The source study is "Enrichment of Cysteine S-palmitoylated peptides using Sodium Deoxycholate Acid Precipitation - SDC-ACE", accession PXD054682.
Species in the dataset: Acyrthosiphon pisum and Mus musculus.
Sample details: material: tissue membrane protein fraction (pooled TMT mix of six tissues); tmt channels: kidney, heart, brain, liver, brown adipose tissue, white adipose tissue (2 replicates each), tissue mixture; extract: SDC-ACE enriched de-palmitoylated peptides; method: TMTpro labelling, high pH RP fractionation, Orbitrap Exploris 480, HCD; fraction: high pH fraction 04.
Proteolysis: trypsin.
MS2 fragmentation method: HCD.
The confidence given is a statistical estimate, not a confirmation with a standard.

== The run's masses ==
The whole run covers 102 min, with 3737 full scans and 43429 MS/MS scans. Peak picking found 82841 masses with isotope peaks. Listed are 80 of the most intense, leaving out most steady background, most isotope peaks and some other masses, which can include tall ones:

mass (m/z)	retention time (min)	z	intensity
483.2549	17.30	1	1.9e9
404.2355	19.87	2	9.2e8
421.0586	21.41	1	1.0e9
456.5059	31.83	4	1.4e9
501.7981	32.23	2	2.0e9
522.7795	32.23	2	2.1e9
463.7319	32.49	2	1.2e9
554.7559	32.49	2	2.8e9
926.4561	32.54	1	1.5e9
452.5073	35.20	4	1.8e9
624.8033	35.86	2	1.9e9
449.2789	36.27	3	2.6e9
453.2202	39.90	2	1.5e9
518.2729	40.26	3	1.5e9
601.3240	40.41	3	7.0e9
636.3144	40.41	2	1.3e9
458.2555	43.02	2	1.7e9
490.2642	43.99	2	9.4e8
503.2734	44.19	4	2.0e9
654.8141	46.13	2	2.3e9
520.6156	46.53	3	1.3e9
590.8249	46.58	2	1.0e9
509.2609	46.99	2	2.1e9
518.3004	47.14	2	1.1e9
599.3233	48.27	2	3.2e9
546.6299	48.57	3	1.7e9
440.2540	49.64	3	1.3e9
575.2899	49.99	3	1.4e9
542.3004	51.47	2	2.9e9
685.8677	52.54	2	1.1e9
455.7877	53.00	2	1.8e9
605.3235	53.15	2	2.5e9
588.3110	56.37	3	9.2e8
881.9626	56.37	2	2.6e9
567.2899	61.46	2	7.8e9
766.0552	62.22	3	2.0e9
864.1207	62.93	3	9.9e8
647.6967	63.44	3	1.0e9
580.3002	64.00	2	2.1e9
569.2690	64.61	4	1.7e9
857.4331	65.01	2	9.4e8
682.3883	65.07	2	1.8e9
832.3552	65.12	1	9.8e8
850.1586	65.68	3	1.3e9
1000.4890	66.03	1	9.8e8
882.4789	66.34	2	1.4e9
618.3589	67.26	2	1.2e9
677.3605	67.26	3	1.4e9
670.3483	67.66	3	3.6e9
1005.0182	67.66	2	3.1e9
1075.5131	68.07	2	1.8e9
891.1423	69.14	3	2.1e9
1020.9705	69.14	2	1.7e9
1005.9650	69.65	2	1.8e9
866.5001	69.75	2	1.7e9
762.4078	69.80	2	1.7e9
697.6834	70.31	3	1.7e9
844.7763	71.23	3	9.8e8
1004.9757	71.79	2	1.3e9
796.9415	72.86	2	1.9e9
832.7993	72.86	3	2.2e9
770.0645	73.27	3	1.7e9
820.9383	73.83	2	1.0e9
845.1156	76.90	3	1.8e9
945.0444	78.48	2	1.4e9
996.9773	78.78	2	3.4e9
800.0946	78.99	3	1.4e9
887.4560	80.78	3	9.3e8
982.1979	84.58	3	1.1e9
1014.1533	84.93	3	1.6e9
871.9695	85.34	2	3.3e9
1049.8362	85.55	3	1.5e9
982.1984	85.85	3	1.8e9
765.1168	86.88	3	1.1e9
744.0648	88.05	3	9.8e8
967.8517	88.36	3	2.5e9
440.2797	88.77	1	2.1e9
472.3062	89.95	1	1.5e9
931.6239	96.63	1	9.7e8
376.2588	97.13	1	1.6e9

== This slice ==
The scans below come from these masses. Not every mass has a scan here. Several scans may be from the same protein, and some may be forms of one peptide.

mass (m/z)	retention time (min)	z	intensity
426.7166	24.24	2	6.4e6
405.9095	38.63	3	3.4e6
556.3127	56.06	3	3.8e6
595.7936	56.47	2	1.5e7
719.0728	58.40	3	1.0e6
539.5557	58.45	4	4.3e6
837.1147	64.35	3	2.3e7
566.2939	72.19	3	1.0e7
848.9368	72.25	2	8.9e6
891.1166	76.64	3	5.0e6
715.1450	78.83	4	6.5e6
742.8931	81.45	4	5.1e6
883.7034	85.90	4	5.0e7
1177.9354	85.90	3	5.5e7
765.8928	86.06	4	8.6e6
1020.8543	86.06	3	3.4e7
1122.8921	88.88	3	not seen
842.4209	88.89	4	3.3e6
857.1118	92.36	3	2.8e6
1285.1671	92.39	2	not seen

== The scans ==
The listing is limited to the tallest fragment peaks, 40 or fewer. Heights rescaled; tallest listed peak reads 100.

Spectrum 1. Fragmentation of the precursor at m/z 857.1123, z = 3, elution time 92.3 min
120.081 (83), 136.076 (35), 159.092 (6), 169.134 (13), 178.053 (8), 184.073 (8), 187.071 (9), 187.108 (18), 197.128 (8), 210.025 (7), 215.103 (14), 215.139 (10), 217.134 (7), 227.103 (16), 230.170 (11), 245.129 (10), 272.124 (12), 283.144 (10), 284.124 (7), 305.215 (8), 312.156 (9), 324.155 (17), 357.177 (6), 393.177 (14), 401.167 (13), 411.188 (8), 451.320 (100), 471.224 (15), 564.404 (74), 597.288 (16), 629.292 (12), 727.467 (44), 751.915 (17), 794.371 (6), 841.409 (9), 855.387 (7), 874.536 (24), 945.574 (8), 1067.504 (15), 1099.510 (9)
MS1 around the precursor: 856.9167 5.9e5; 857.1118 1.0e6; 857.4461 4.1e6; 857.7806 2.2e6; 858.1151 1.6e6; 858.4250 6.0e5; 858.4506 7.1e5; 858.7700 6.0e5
Labelled peaks: F immonium at 120.081; Y immonium at 136.076; int(PV-CO) at 169.134; int(GE) at 187.071; a2 at 187.108; int(PV) at 197.128; b2 at 215.103; int(PF-CO) at 217.134; int(EP) at 227.103; int(PF) at 245.129; b3 at 272.124; int(GEP) at 284.124; whole tag at 305.215; int(PEP) at 324.155; b4 at 401.167; int(PPES) at 411.188; y1 at 451.320; int(PFPE) at 471.224; y2 at 564.404; b6 at 597.288; int(PPESFA) at 629.292; y3 at 727.467; y10++ at 751.915; b8 at 841.409; y4 at 874.536; y5 at 945.574; b10 at 1067.504
Ranking:
1. DVGEPVPFPEPPESFAFYIK[TMTpro] [very high, 99%]
Source protein: Leucine-rich PPR motif-containing protein, mitochondrial (Lrpprc, Q6PB66)

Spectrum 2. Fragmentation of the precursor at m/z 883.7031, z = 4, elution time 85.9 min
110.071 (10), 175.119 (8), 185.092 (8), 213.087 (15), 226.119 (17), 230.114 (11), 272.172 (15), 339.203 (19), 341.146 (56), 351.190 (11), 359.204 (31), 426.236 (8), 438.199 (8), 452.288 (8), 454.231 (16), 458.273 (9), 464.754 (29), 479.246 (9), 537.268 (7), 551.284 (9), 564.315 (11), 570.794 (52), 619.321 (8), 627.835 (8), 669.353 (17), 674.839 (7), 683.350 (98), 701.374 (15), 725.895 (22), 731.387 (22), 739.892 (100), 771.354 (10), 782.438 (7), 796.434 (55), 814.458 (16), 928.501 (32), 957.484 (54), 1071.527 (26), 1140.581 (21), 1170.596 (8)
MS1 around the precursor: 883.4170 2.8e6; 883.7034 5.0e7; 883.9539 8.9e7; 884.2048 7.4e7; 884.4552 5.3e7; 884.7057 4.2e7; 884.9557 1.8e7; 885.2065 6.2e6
Labelled peaks: H immonium at 110.071; y1 at 175.119; int(SP) at 185.092; int(PD) at 213.087; int(PQ) at 226.119; y2 at 272.172; int(PQL) at 339.203; int(DPQ) at 341.146; b3++ at 351.190; y3 at 359.204; int(PDPQ) at 438.199; int(PQLI) at 452.288; int(DPQL) at 454.231; y4 at 458.273; b5++ at 464.754; y8++ at 479.246; int(PDPQL) at 551.284; b2 at 564.315; b7++ at 570.794; b8++ at 619.321; b9-NH3++ at 674.839; b9++ at 683.350; b3 at 701.374; y6 at 731.387; b10++ at 739.892; b11++ at 796.434; b4 at 814.458; b5 at 928.501; y8 at 957.484; y9 at 1071.527; b7 at 1140.581; y10 at 1170.596
Ranking:
1. [TMTpro]-MQHLNPDPQLIPDQITTDVNPEC[Carbamidomethyl]LVSPR [very high, 99%]
Source protein: Fermitin family homolog 2 (Fermt2, Q8CIB5)

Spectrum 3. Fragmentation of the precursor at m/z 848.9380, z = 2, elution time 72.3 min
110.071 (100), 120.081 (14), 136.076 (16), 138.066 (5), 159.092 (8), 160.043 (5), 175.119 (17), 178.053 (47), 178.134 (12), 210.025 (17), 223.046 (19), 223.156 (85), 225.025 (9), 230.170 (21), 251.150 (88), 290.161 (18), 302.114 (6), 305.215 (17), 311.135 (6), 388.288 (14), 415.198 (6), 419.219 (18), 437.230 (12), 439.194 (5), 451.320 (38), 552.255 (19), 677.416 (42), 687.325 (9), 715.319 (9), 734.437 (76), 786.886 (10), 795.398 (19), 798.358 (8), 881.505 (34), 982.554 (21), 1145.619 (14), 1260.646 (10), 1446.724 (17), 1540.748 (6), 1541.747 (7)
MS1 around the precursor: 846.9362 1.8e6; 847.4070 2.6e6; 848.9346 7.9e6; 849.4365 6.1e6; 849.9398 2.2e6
Labelled peaks: H immonium at 110.071; F immonium at 120.081; Y immonium at 136.076; W immonium at 159.092; a2 at 223.156; b2 at 251.150; int(WD) at 302.114; whole tag at 305.215; int(LWD) at 415.198; b3-H2O at 419.219; b3 at 437.230; y1 at 451.320; b4 at 552.255; y3 at 677.416; a5 at 687.325; b5 at 715.319; y4 at 734.437; b6-H2O at 798.358; y5 at 881.505; y6 at 982.554; y7 at 1145.619; y8 at 1260.646; y9 at 1446.724
Ranking:
1. HLWDYTFGPEK[TMTpro] [very high, 99%]
Source protein: Actin-related protein 2 (Actr2, P61161)

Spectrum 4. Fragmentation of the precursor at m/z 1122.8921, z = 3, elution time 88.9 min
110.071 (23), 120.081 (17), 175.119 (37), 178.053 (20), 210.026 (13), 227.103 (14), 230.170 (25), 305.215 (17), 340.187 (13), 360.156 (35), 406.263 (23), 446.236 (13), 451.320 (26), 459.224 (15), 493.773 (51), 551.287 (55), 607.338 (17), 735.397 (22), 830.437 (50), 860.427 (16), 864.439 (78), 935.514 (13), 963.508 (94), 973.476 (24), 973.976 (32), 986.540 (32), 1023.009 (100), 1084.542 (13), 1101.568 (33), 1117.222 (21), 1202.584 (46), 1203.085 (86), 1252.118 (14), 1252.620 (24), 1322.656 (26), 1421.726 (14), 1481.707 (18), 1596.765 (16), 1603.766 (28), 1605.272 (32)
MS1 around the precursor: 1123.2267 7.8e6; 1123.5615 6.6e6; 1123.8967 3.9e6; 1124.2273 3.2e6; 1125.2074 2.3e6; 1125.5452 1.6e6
Labelled peaks: F immonium at 120.081; y1 at 175.119; int(PE) at 227.103; whole tag at 305.215; int(PEL) at 340.187; int(PFD) at 360.156; b1 at 406.263; y4 at 446.236; int(VPFD) at 459.224; y9++ at 493.773; y10++ at 551.287; b3 at 607.338; b4 at 735.397; y8 at 830.437; y15++ at 860.427; b5 at 864.439; a6 at 935.514; b6 at 963.508; y17++ at 973.476; y17++ 13C at 973.976; y9 at 986.540; y18++ at 1023.009; y10-NH3 at 1084.542; y10 at 1101.568; precursor-NH3+++ at 1117.222; y21++ at 1202.584; y21++ 13C at 1203.085; y22++ at 1252.118; y22++ 13C at 1252.620; b9 at 1322.656; b10 at 1421.726; b26++ at 1596.765
Ranking:
1. [TMTpro]-TSNQEVPFDVPELWFGDDRPSLSPSSR [very high, 99%]
Source protein: Leucine-rich PPR motif-containing protein, mitochondrial (Lrpprc, Q6PB66)

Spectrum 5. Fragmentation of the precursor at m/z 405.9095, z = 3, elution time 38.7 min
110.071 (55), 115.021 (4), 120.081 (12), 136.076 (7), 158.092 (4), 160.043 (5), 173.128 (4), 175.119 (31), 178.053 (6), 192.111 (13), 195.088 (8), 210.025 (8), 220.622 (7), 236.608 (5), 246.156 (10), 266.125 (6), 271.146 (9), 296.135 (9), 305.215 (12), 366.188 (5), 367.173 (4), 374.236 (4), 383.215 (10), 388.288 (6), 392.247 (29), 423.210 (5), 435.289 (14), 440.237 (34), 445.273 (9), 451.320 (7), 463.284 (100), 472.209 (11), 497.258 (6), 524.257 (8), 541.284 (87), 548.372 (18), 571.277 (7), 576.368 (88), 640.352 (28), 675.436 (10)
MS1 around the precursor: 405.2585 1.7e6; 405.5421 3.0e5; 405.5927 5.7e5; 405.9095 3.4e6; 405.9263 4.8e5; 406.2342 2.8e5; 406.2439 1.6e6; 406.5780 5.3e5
Labelled peaks: H immonium at 110.071; y1-NH3 at 158.092; y1 at 175.119; y3++ at 192.111; int(GH) at 195.088; y4++ at 220.622; y2 at 246.156; int(GHA) at 266.125; y5++ at 271.146; int(TGH) at 296.135; whole tag at 305.215; y3-NH3 at 366.188; int(TGHA) at 367.173; y3 at 383.215; b1 at 392.247; y4-NH3 at 423.210; a2 at 435.289; y4 at 440.237; b2-H2O at 445.273; b2 at 463.284; y5-NH3 at 524.257; y5 at 541.284; a3 at 548.372; b3 at 576.368; y6 at 640.352; b4 at 675.436
Ranking:
1. [TMTpro]-SALVTGHAR [very high, 99%]
Source protein: Leucine-rich PPR motif-containing protein, mitochondrial (Lrpprc, Q6PB66)

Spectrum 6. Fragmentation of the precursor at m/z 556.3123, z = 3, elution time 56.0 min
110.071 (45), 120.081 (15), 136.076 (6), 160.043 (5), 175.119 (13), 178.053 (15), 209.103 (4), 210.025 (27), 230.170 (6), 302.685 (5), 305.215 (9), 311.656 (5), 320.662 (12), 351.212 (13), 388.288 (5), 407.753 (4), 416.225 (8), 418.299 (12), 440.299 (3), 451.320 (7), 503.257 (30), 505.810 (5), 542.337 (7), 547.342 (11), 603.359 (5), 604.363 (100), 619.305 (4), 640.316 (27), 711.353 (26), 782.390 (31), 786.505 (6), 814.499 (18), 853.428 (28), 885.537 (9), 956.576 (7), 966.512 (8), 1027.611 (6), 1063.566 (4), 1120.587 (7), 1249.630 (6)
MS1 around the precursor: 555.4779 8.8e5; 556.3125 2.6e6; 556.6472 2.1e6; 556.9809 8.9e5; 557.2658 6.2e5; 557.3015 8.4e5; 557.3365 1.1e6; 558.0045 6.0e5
Labelled peaks: H immonium at 110.071; y1 at 175.119; int(AH) at 209.103; whole tag at 305.215; y6-H2O++ at 311.656; y6++ at 320.662; y4 at 416.225; b1 at 418.299; y5 at 503.257; b2 at 547.342; b3 at 604.363; y6 at 640.316; y7 at 711.353; y8 at 782.390; a5 at 786.505; b5 at 814.499; y9 at 853.428; b6 at 885.537; b7 at 956.576; y10 at 966.512; b8 at 1027.611; y11 at 1063.566; y12 at 1120.587; y13 at 1249.630
Ranking:
1. [TMTpro]-LEGPLAAAHSSGPR [very high, 99%]
Source protein: Aspartate dehydrogenase domain-containing protein (Aspdh, Q9DCQ2)

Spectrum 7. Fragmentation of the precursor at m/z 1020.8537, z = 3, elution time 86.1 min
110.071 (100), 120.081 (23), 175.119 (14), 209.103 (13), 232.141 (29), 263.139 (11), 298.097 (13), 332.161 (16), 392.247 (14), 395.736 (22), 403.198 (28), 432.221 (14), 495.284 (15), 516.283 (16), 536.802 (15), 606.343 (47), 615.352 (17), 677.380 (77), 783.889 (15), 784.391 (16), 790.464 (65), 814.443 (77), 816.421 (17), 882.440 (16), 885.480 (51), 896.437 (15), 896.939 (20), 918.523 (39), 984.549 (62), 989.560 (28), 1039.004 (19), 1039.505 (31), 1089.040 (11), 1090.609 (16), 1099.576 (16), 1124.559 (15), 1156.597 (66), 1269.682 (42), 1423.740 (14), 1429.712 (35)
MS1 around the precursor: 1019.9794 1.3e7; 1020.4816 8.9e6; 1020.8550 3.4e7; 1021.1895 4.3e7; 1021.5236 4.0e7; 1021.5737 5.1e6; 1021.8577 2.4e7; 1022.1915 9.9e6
Labelled peaks: H immonium at 110.071; F immonium at 120.081; y1 at 175.119; int(AH) at 209.103; y2 at 232.141; int(HC[Carbamidomethyl]) at 298.097; b1 at 392.247; y4 at 432.221; b3 at 606.343; b4 at 677.380; y15++ at 783.889; y15++ 13C at 784.391; b5 at 790.464; y8 at 814.443; b13++ at 816.421; y9 at 885.480; b14++ at 896.437; b14++ 13C at 896.939; b6 at 918.523; y10 at 984.549; b7 at 989.560; b17++ at 1039.004; b17++ 13C at 1039.505; b8 at 1090.609; y11 at 1099.576; y12 at 1156.597; y13 at 1269.682; b11 at 1423.740; y14 at 1429.712
Ranking:
1. [TMTpro]-SVDALQATFADAHC[Carbamidomethyl]LGDVAPTALAEGR [very high, 99%]
Source protein: Perilipin-5 (Plin5, Q8BVZ1)

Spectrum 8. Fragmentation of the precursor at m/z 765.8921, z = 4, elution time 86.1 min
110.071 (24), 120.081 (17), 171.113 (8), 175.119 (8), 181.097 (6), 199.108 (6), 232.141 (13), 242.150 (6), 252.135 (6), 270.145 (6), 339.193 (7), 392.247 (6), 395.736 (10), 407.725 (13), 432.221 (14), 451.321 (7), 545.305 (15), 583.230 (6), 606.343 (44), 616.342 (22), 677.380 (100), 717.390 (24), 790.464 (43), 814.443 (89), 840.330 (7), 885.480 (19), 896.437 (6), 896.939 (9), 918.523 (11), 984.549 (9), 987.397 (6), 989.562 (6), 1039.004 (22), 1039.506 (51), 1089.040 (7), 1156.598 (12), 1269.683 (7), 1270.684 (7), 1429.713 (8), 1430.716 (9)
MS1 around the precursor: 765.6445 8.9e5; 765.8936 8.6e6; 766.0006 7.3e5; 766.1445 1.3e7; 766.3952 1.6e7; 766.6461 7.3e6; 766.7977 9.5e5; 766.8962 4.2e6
The same neutral mass as scan 7, at another charge and at about the same time. Recurring here: scan 7's y2, y4, y8, y9, y10, y12, y13 and y14.
Labelled peaks: H immonium at 110.071; F immonium at 120.081; int(LG) at 171.113; y1 at 175.119; y3++ at 181.097; int(PT) at 199.108; y2 at 232.141; int(LQ) at 242.150; int(APT-H2O) at 252.135; int(APT) at 270.145; b1 at 392.247; y8++ at 407.725; y4 at 432.221; y5 at 545.305; b3 at 606.343; y6 at 616.342; b4 at 677.380; y7 at 717.390; b5 at 790.464; y8 at 814.443; y9 at 885.480; b14++ at 896.437; b14++ 13C at 896.939; b6 at 918.523; y10 at 984.549; b7 at 989.562; b17++ at 1039.004; b17++ 13C at 1039.506; y12 at 1156.598; y13 at 1269.683; y13 13C at 1270.684; y14 at 1429.713; y14 13C at 1430.716
Ranking:
1. [TMTpro]-SVDALQATFADAHC[Carbamidomethyl]LGDVAPTALAEGR [very high, 99%]
Source protein: Perilipin-5 (Plin5, Q8BVZ1)

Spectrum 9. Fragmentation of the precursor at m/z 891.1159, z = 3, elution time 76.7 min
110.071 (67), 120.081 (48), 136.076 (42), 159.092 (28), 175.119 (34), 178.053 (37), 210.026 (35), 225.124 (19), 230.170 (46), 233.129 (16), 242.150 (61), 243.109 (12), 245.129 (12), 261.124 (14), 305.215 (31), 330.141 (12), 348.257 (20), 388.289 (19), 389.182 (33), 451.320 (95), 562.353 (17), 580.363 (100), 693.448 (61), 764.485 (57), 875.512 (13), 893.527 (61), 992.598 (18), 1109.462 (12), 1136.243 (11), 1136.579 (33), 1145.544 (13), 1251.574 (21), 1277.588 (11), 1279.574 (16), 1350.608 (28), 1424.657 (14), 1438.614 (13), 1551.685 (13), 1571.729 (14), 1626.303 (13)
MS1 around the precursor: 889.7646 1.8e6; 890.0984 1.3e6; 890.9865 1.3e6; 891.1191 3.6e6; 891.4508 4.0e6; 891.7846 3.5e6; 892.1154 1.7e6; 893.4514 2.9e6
Labelled peaks: F immonium at 120.081; W immonium at 159.092; b2-NH3 at 225.124; b2 at 242.150; int(NQ) at 243.109; whole tag at 305.215; int(SNQ) at 330.141; y1 at 451.320; y2-H2O at 562.353; y2 at 580.363; y3 at 693.448; y4 at 764.485; y5-H2O at 875.512; y5 at 893.527; y6 at 992.598; a9 at 1251.574; b9 at 1279.574; b10 at 1350.608; b12 at 1551.685
Ranking:
1. LQWFC[Carbamidomethyl]DRC[Carbamidomethyl]IASNQVEALEK[TMTpro] [very high, 99%]
Source protein: Leucine-rich PPR motif-containing protein, mitochondrial (Lrpprc, Q6PB66)

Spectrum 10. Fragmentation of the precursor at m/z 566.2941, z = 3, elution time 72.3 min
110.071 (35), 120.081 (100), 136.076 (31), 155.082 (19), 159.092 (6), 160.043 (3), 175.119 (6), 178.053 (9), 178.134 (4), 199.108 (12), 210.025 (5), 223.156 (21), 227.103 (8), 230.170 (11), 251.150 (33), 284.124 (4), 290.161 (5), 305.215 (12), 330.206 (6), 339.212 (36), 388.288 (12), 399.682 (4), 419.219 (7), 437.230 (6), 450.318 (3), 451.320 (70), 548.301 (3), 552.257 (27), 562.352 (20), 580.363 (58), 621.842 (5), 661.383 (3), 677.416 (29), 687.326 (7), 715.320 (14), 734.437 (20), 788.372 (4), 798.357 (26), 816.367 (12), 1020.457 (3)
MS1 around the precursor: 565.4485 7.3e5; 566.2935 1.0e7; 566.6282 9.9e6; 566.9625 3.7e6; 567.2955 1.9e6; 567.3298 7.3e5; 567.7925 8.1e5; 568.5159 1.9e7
The same neutral mass as scan 3, at another charge and at about the same time. Shared peaks include that scan's b2, b3, b4, b5, y1, y3 and y4.
Labelled peaks: H immonium at 110.071; F immonium at 120.081; Y immonium at 136.076; int(GP) at 155.082; W immonium at 159.092; int(PE-CO) at 199.108; a2 at 223.156; int(PE) at 227.103; b2 at 251.150; int(GPE) at 284.124; whole tag at 305.215; y3-H2O++ at 330.206; y3++ at 339.212; b6-H2O++ at 399.682; b3-H2O at 419.219; b3 at 437.230; y1 at 451.320; b4 at 552.257; y2-H2O at 562.352; y2 at 580.363; y3 at 677.416; a5 at 687.326; b5 at 715.320; y4 at 734.437; a6 at 788.372; b6-H2O at 798.357; b6 at 816.367; b8 at 1020.457
Ranking:
1. HLWDYTFGPEK[TMTpro] [very high, 99%]
Source protein: Actin-related protein 2 (Actr2, P61161)

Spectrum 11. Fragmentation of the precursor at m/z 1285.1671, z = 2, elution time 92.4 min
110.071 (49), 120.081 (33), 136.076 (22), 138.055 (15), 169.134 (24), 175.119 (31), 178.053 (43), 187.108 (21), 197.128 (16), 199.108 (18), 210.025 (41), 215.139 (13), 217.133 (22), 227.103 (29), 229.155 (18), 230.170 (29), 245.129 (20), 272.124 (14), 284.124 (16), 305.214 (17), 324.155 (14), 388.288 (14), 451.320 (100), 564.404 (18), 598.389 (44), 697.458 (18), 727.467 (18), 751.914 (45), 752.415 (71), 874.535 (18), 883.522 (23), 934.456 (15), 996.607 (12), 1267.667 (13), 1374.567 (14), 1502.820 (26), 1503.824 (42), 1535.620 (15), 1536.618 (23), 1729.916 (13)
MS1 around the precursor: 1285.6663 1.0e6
Same neutral mass as scan 1, at another charge and at about the same time. The peaks in common include scan 1's b3, y1, y2, y3, y4 and y10++.
Labelled peaks: F immonium at 120.081; Y immonium at 136.076; a2 at 187.108; b3 at 272.124; int(GEP) at 284.124; whole tag at 305.214; int(PEP) at 324.155; y1 at 451.320; y2 at 564.404; y3 at 727.467; y10++ at 751.914; y10++ 13C at 752.415; y4 at 874.535; y10 at 1502.820; y10 13C at 1503.824
Ranking:
1. DVGEPVPFPEPPESFAFYIK[TMTpro] [high, 90%]
Source protein: Leucine-rich PPR motif-containing protein, mitochondrial (Lrpprc, Q6PB66)

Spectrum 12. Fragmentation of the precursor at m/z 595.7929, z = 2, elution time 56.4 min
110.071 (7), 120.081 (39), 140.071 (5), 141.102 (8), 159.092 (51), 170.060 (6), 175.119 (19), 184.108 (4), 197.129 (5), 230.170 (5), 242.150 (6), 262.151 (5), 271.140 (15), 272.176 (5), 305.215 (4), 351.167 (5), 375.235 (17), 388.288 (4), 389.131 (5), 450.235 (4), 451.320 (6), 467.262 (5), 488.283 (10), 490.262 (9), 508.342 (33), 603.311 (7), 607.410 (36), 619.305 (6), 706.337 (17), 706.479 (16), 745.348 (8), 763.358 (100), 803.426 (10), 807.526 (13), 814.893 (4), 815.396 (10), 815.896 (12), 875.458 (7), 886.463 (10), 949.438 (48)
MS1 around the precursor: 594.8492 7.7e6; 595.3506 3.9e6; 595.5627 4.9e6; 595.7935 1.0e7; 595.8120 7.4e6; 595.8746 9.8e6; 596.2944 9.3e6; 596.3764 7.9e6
Labelled peaks: W immonium at 159.092; y1 at 175.119; b3 at 242.150; y2 at 262.151; y3 at 375.235; int(GSED) at 389.131; y4 at 490.262; y5 at 619.305; y6 at 706.337; y7-H2O at 745.348; y7 at 763.358; y8 at 949.438
Ranking:
1. GALWGSEDISR [very high, 99%]
Source protein: Aspartate dehydrogenase domain-containing protein (Aspdh, Q9DCQ2)

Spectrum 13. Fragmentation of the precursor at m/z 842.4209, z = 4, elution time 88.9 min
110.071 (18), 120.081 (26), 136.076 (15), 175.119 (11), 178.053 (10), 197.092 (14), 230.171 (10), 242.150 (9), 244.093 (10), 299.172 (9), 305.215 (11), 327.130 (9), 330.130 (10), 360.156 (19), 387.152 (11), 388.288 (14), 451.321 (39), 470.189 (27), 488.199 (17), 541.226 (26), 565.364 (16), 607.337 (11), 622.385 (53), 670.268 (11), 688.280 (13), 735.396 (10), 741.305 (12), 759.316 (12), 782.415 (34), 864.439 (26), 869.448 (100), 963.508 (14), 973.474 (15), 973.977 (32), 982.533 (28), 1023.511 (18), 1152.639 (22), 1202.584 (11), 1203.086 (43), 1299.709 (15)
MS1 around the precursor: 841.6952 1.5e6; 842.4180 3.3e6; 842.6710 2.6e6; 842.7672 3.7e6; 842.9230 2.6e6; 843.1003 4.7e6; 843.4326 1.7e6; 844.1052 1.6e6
The same neutral mass as scan 4, at another charge and at about the same time. The peaks in common include scan 4's b3, b4, b5, b6, y1, y17++ and y21++.
Labelled peaks: F immonium at 120.081; y1 at 175.119; whole tag at 305.215; b3 at 607.337; b4 at 735.396; b5 at 864.439; b6 at 963.508; y17++ at 973.474; y17++ 13C at 973.977; y21++ at 1202.584
Ranking:
1. [TMTpro]-TSNQEVPFDVPELWFGDDRPSLSPSSR [low, 60%]
Source protein: Leucine-rich PPR motif-containing protein, mitochondrial (Lrpprc, Q6PB66), if the peptide is right

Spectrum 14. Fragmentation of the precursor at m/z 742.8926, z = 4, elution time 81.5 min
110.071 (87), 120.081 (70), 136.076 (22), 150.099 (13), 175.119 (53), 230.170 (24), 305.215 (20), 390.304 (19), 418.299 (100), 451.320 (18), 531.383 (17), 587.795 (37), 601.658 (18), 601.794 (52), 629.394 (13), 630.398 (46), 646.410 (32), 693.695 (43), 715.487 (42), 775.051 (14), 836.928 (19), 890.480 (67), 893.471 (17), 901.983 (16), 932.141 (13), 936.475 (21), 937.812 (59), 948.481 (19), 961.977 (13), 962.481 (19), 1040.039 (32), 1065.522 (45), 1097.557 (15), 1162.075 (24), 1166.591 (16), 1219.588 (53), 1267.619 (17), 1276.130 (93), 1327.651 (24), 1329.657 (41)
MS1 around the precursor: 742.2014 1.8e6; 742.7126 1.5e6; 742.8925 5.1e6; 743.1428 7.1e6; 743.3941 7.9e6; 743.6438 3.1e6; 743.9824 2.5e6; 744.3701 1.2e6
Labelled peaks: F immonium at 120.081; Y immonium at 136.076; y1 at 175.119; whole tag at 305.215; a1 at 390.304; b1 at 418.299; b2 at 531.383; y11+++ at 601.658; b3 at 646.410; y13+++ at 693.695; y15+++ at 775.051; y10-NH3++ at 836.928; b5 at 890.480; y11-NH3++ at 893.471; y11++ at 901.983; b17+++ at 932.141; y13++ at 1040.039; y14++ at 1097.557; y15++ at 1162.075; b7 at 1166.591; y16++ at 1219.588; y17-NH3++ at 1267.619; y17++ at 1276.130
Ranking:
1. [TMTpro]-IIDEDFELTEREC[Carbamidomethyl]IK[TMTpro]YMR [high, 90%]
Source protein: Myosin light chain kinase, smooth muscle (Mylk, Q6PDN3)

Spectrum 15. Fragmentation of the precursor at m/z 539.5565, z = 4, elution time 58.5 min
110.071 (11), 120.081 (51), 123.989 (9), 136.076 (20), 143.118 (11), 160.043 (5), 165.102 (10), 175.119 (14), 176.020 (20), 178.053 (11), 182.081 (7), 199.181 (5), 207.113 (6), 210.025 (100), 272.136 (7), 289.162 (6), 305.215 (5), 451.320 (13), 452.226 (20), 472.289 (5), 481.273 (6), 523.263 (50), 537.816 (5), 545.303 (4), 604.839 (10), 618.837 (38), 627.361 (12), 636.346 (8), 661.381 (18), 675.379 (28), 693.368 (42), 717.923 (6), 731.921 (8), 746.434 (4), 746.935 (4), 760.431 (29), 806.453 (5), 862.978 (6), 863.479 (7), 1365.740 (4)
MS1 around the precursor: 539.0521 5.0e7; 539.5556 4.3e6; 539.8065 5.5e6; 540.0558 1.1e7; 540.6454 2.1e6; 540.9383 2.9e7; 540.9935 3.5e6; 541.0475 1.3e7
Labelled peaks: F immonium at 120.081; Y immonium at 136.076; y1 at 175.119; y2-NH3 at 272.136; y2 at 289.162; whole tag at 305.215; y3 at 452.226; y4 at 523.263; b8++ at 618.837; y14+++ at 627.361; y5 at 636.346; b9++ at 675.379; y6 at 693.368; b10++ at 731.921; b11++ at 760.431; y7 at 806.453
Ranking:
1. FQGGK[TMTpro]REELIGIAYNR [very high, 99%]
Source protein: Fermitin family homolog 2 (Fermt2, Q8CIB5)

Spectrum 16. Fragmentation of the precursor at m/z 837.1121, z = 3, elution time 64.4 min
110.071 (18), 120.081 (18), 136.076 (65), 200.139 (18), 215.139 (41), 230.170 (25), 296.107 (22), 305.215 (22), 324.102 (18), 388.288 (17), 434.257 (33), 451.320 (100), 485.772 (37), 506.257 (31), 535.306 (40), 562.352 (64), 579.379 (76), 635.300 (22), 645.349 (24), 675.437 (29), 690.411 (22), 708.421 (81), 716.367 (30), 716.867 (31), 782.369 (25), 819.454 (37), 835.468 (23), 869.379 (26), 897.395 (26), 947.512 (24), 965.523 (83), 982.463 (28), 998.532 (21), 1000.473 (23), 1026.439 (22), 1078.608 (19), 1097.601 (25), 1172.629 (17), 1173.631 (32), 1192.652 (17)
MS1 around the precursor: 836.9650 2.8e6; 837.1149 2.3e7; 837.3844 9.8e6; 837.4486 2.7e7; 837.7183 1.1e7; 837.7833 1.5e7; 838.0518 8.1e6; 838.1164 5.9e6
Labelled peaks: Y immonium at 136.076; int(C[Carbamidomethyl]Y-CO) at 296.107; whole tag at 305.215; int(C[Carbamidomethyl]Y) at 324.102; y1 at 451.320; b2 at 562.352; y2 at 579.379; b3 at 675.437; y3-H2O at 690.411; y3 at 708.421; b9++ at 716.367; b9++ 13C at 716.867; y4-NH3 at 819.454; b4 at 835.468; y5-H2O at 947.512; y5 at 965.523; b5 at 998.532; y6 at 1078.608; b6 at 1097.601; y7 at 1192.652
Ranking:
1. EK[TMTpro]LC[Carbamidomethyl]YVGYNIEQEQK[TMTpro] [very high, 99%]
Source protein: Actin-related protein 2 (Actr2, P61161)

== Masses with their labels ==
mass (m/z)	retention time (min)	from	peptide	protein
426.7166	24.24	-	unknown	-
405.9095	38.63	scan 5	[TMTpro]-SALVTGHAR	Lrpprc
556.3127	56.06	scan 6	[TMTpro]-LEGPLAAAHSSGPR	Aspdh
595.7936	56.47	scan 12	GALWGSEDISR	Aspdh
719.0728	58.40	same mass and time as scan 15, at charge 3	FQGGK[TMTpro]REELIGIAYNR	Fermt2
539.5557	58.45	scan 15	FQGGK[TMTpro]REELIGIAYNR	Fermt2
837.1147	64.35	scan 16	EK[TMTpro]LC[Carbamidomethyl]YVGYNIEQEQK[TMTpro]	Actr2
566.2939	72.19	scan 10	HLWDYTFGPEK[TMTpro]	Actr2
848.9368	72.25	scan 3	HLWDYTFGPEK[TMTpro]	Actr2
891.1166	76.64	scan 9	LQWFC[Carbamidomethyl]DRC[Carbamidomethyl]IASNQVEALEK[TMTpro]	Lrpprc
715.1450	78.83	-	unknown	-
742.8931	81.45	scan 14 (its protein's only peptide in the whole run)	[TMTpro]-IIDEDFELTEREC[Carbamidomethyl]IK[TMTpro]YMR	Mylk (rests on one peptide)
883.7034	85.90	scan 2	[TMTpro]-MQHLNPDPQLIPDQITTDVNPEC[Carbamidomethyl]LVSPR	Fermt2
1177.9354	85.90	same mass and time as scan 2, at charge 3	[TMTpro]-MQHLNPDPQLIPDQITTDVNPEC[Carbamidomethyl]LVSPR	Fermt2
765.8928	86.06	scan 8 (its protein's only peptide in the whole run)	[TMTpro]-SVDALQATFADAHC[Carbamidomethyl]LGDVAPTALAEGR	Plin5 (rests on one peptide)
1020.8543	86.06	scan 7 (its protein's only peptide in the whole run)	[TMTpro]-SVDALQATFADAHC[Carbamidomethyl]LGDVAPTALAEGR	Plin5 (rests on one peptide)
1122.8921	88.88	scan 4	[TMTpro]-TSNQEVPFDVPELWFGDDRPSLSPSSR	Lrpprc
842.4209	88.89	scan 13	[TMTpro]-TSNQEVPFDVPELWFGDDRPSLSPSSR (uncertain)	Lrpprc, if the peptide is right
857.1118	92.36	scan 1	DVGEPVPFPEPPESFAFYIK[TMTpro]	Lrpprc
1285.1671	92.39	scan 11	DVGEPVPFPEPPESFAFYIK[TMTpro]	Lrpprc

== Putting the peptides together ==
- Scans 1, 4, 5, 9 and 11: 4 peptides of Leucine-rich PPR motif-containing protein, mitochondrial (Lrpprc, Q6PB66). These scans cover residues 235-243, 922-940, 1001-1027 and 1363-1382 of its 1392 residues. Scan 13 may belong here too.
- Scans 2 and 15: 2 peptides of Fermitin family homolog 2 (Fermt2, Q8CIB5). These scans cover residues 498-525 and 577-592 of its 680 residues.
- Scans 3, 10 and 16: 2 peptides of Actin-related protein 2 (Actr2, P61161). These scans cover residues 87-97 and 218-232 of its 394 residues.
- Scans 6 and 12: 2 peptides of Aspartate dehydrogenase domain-containing protein (Aspdh, Q9DCQ2). These scans cover residues 130-140 and 163-176 of its 287 residues.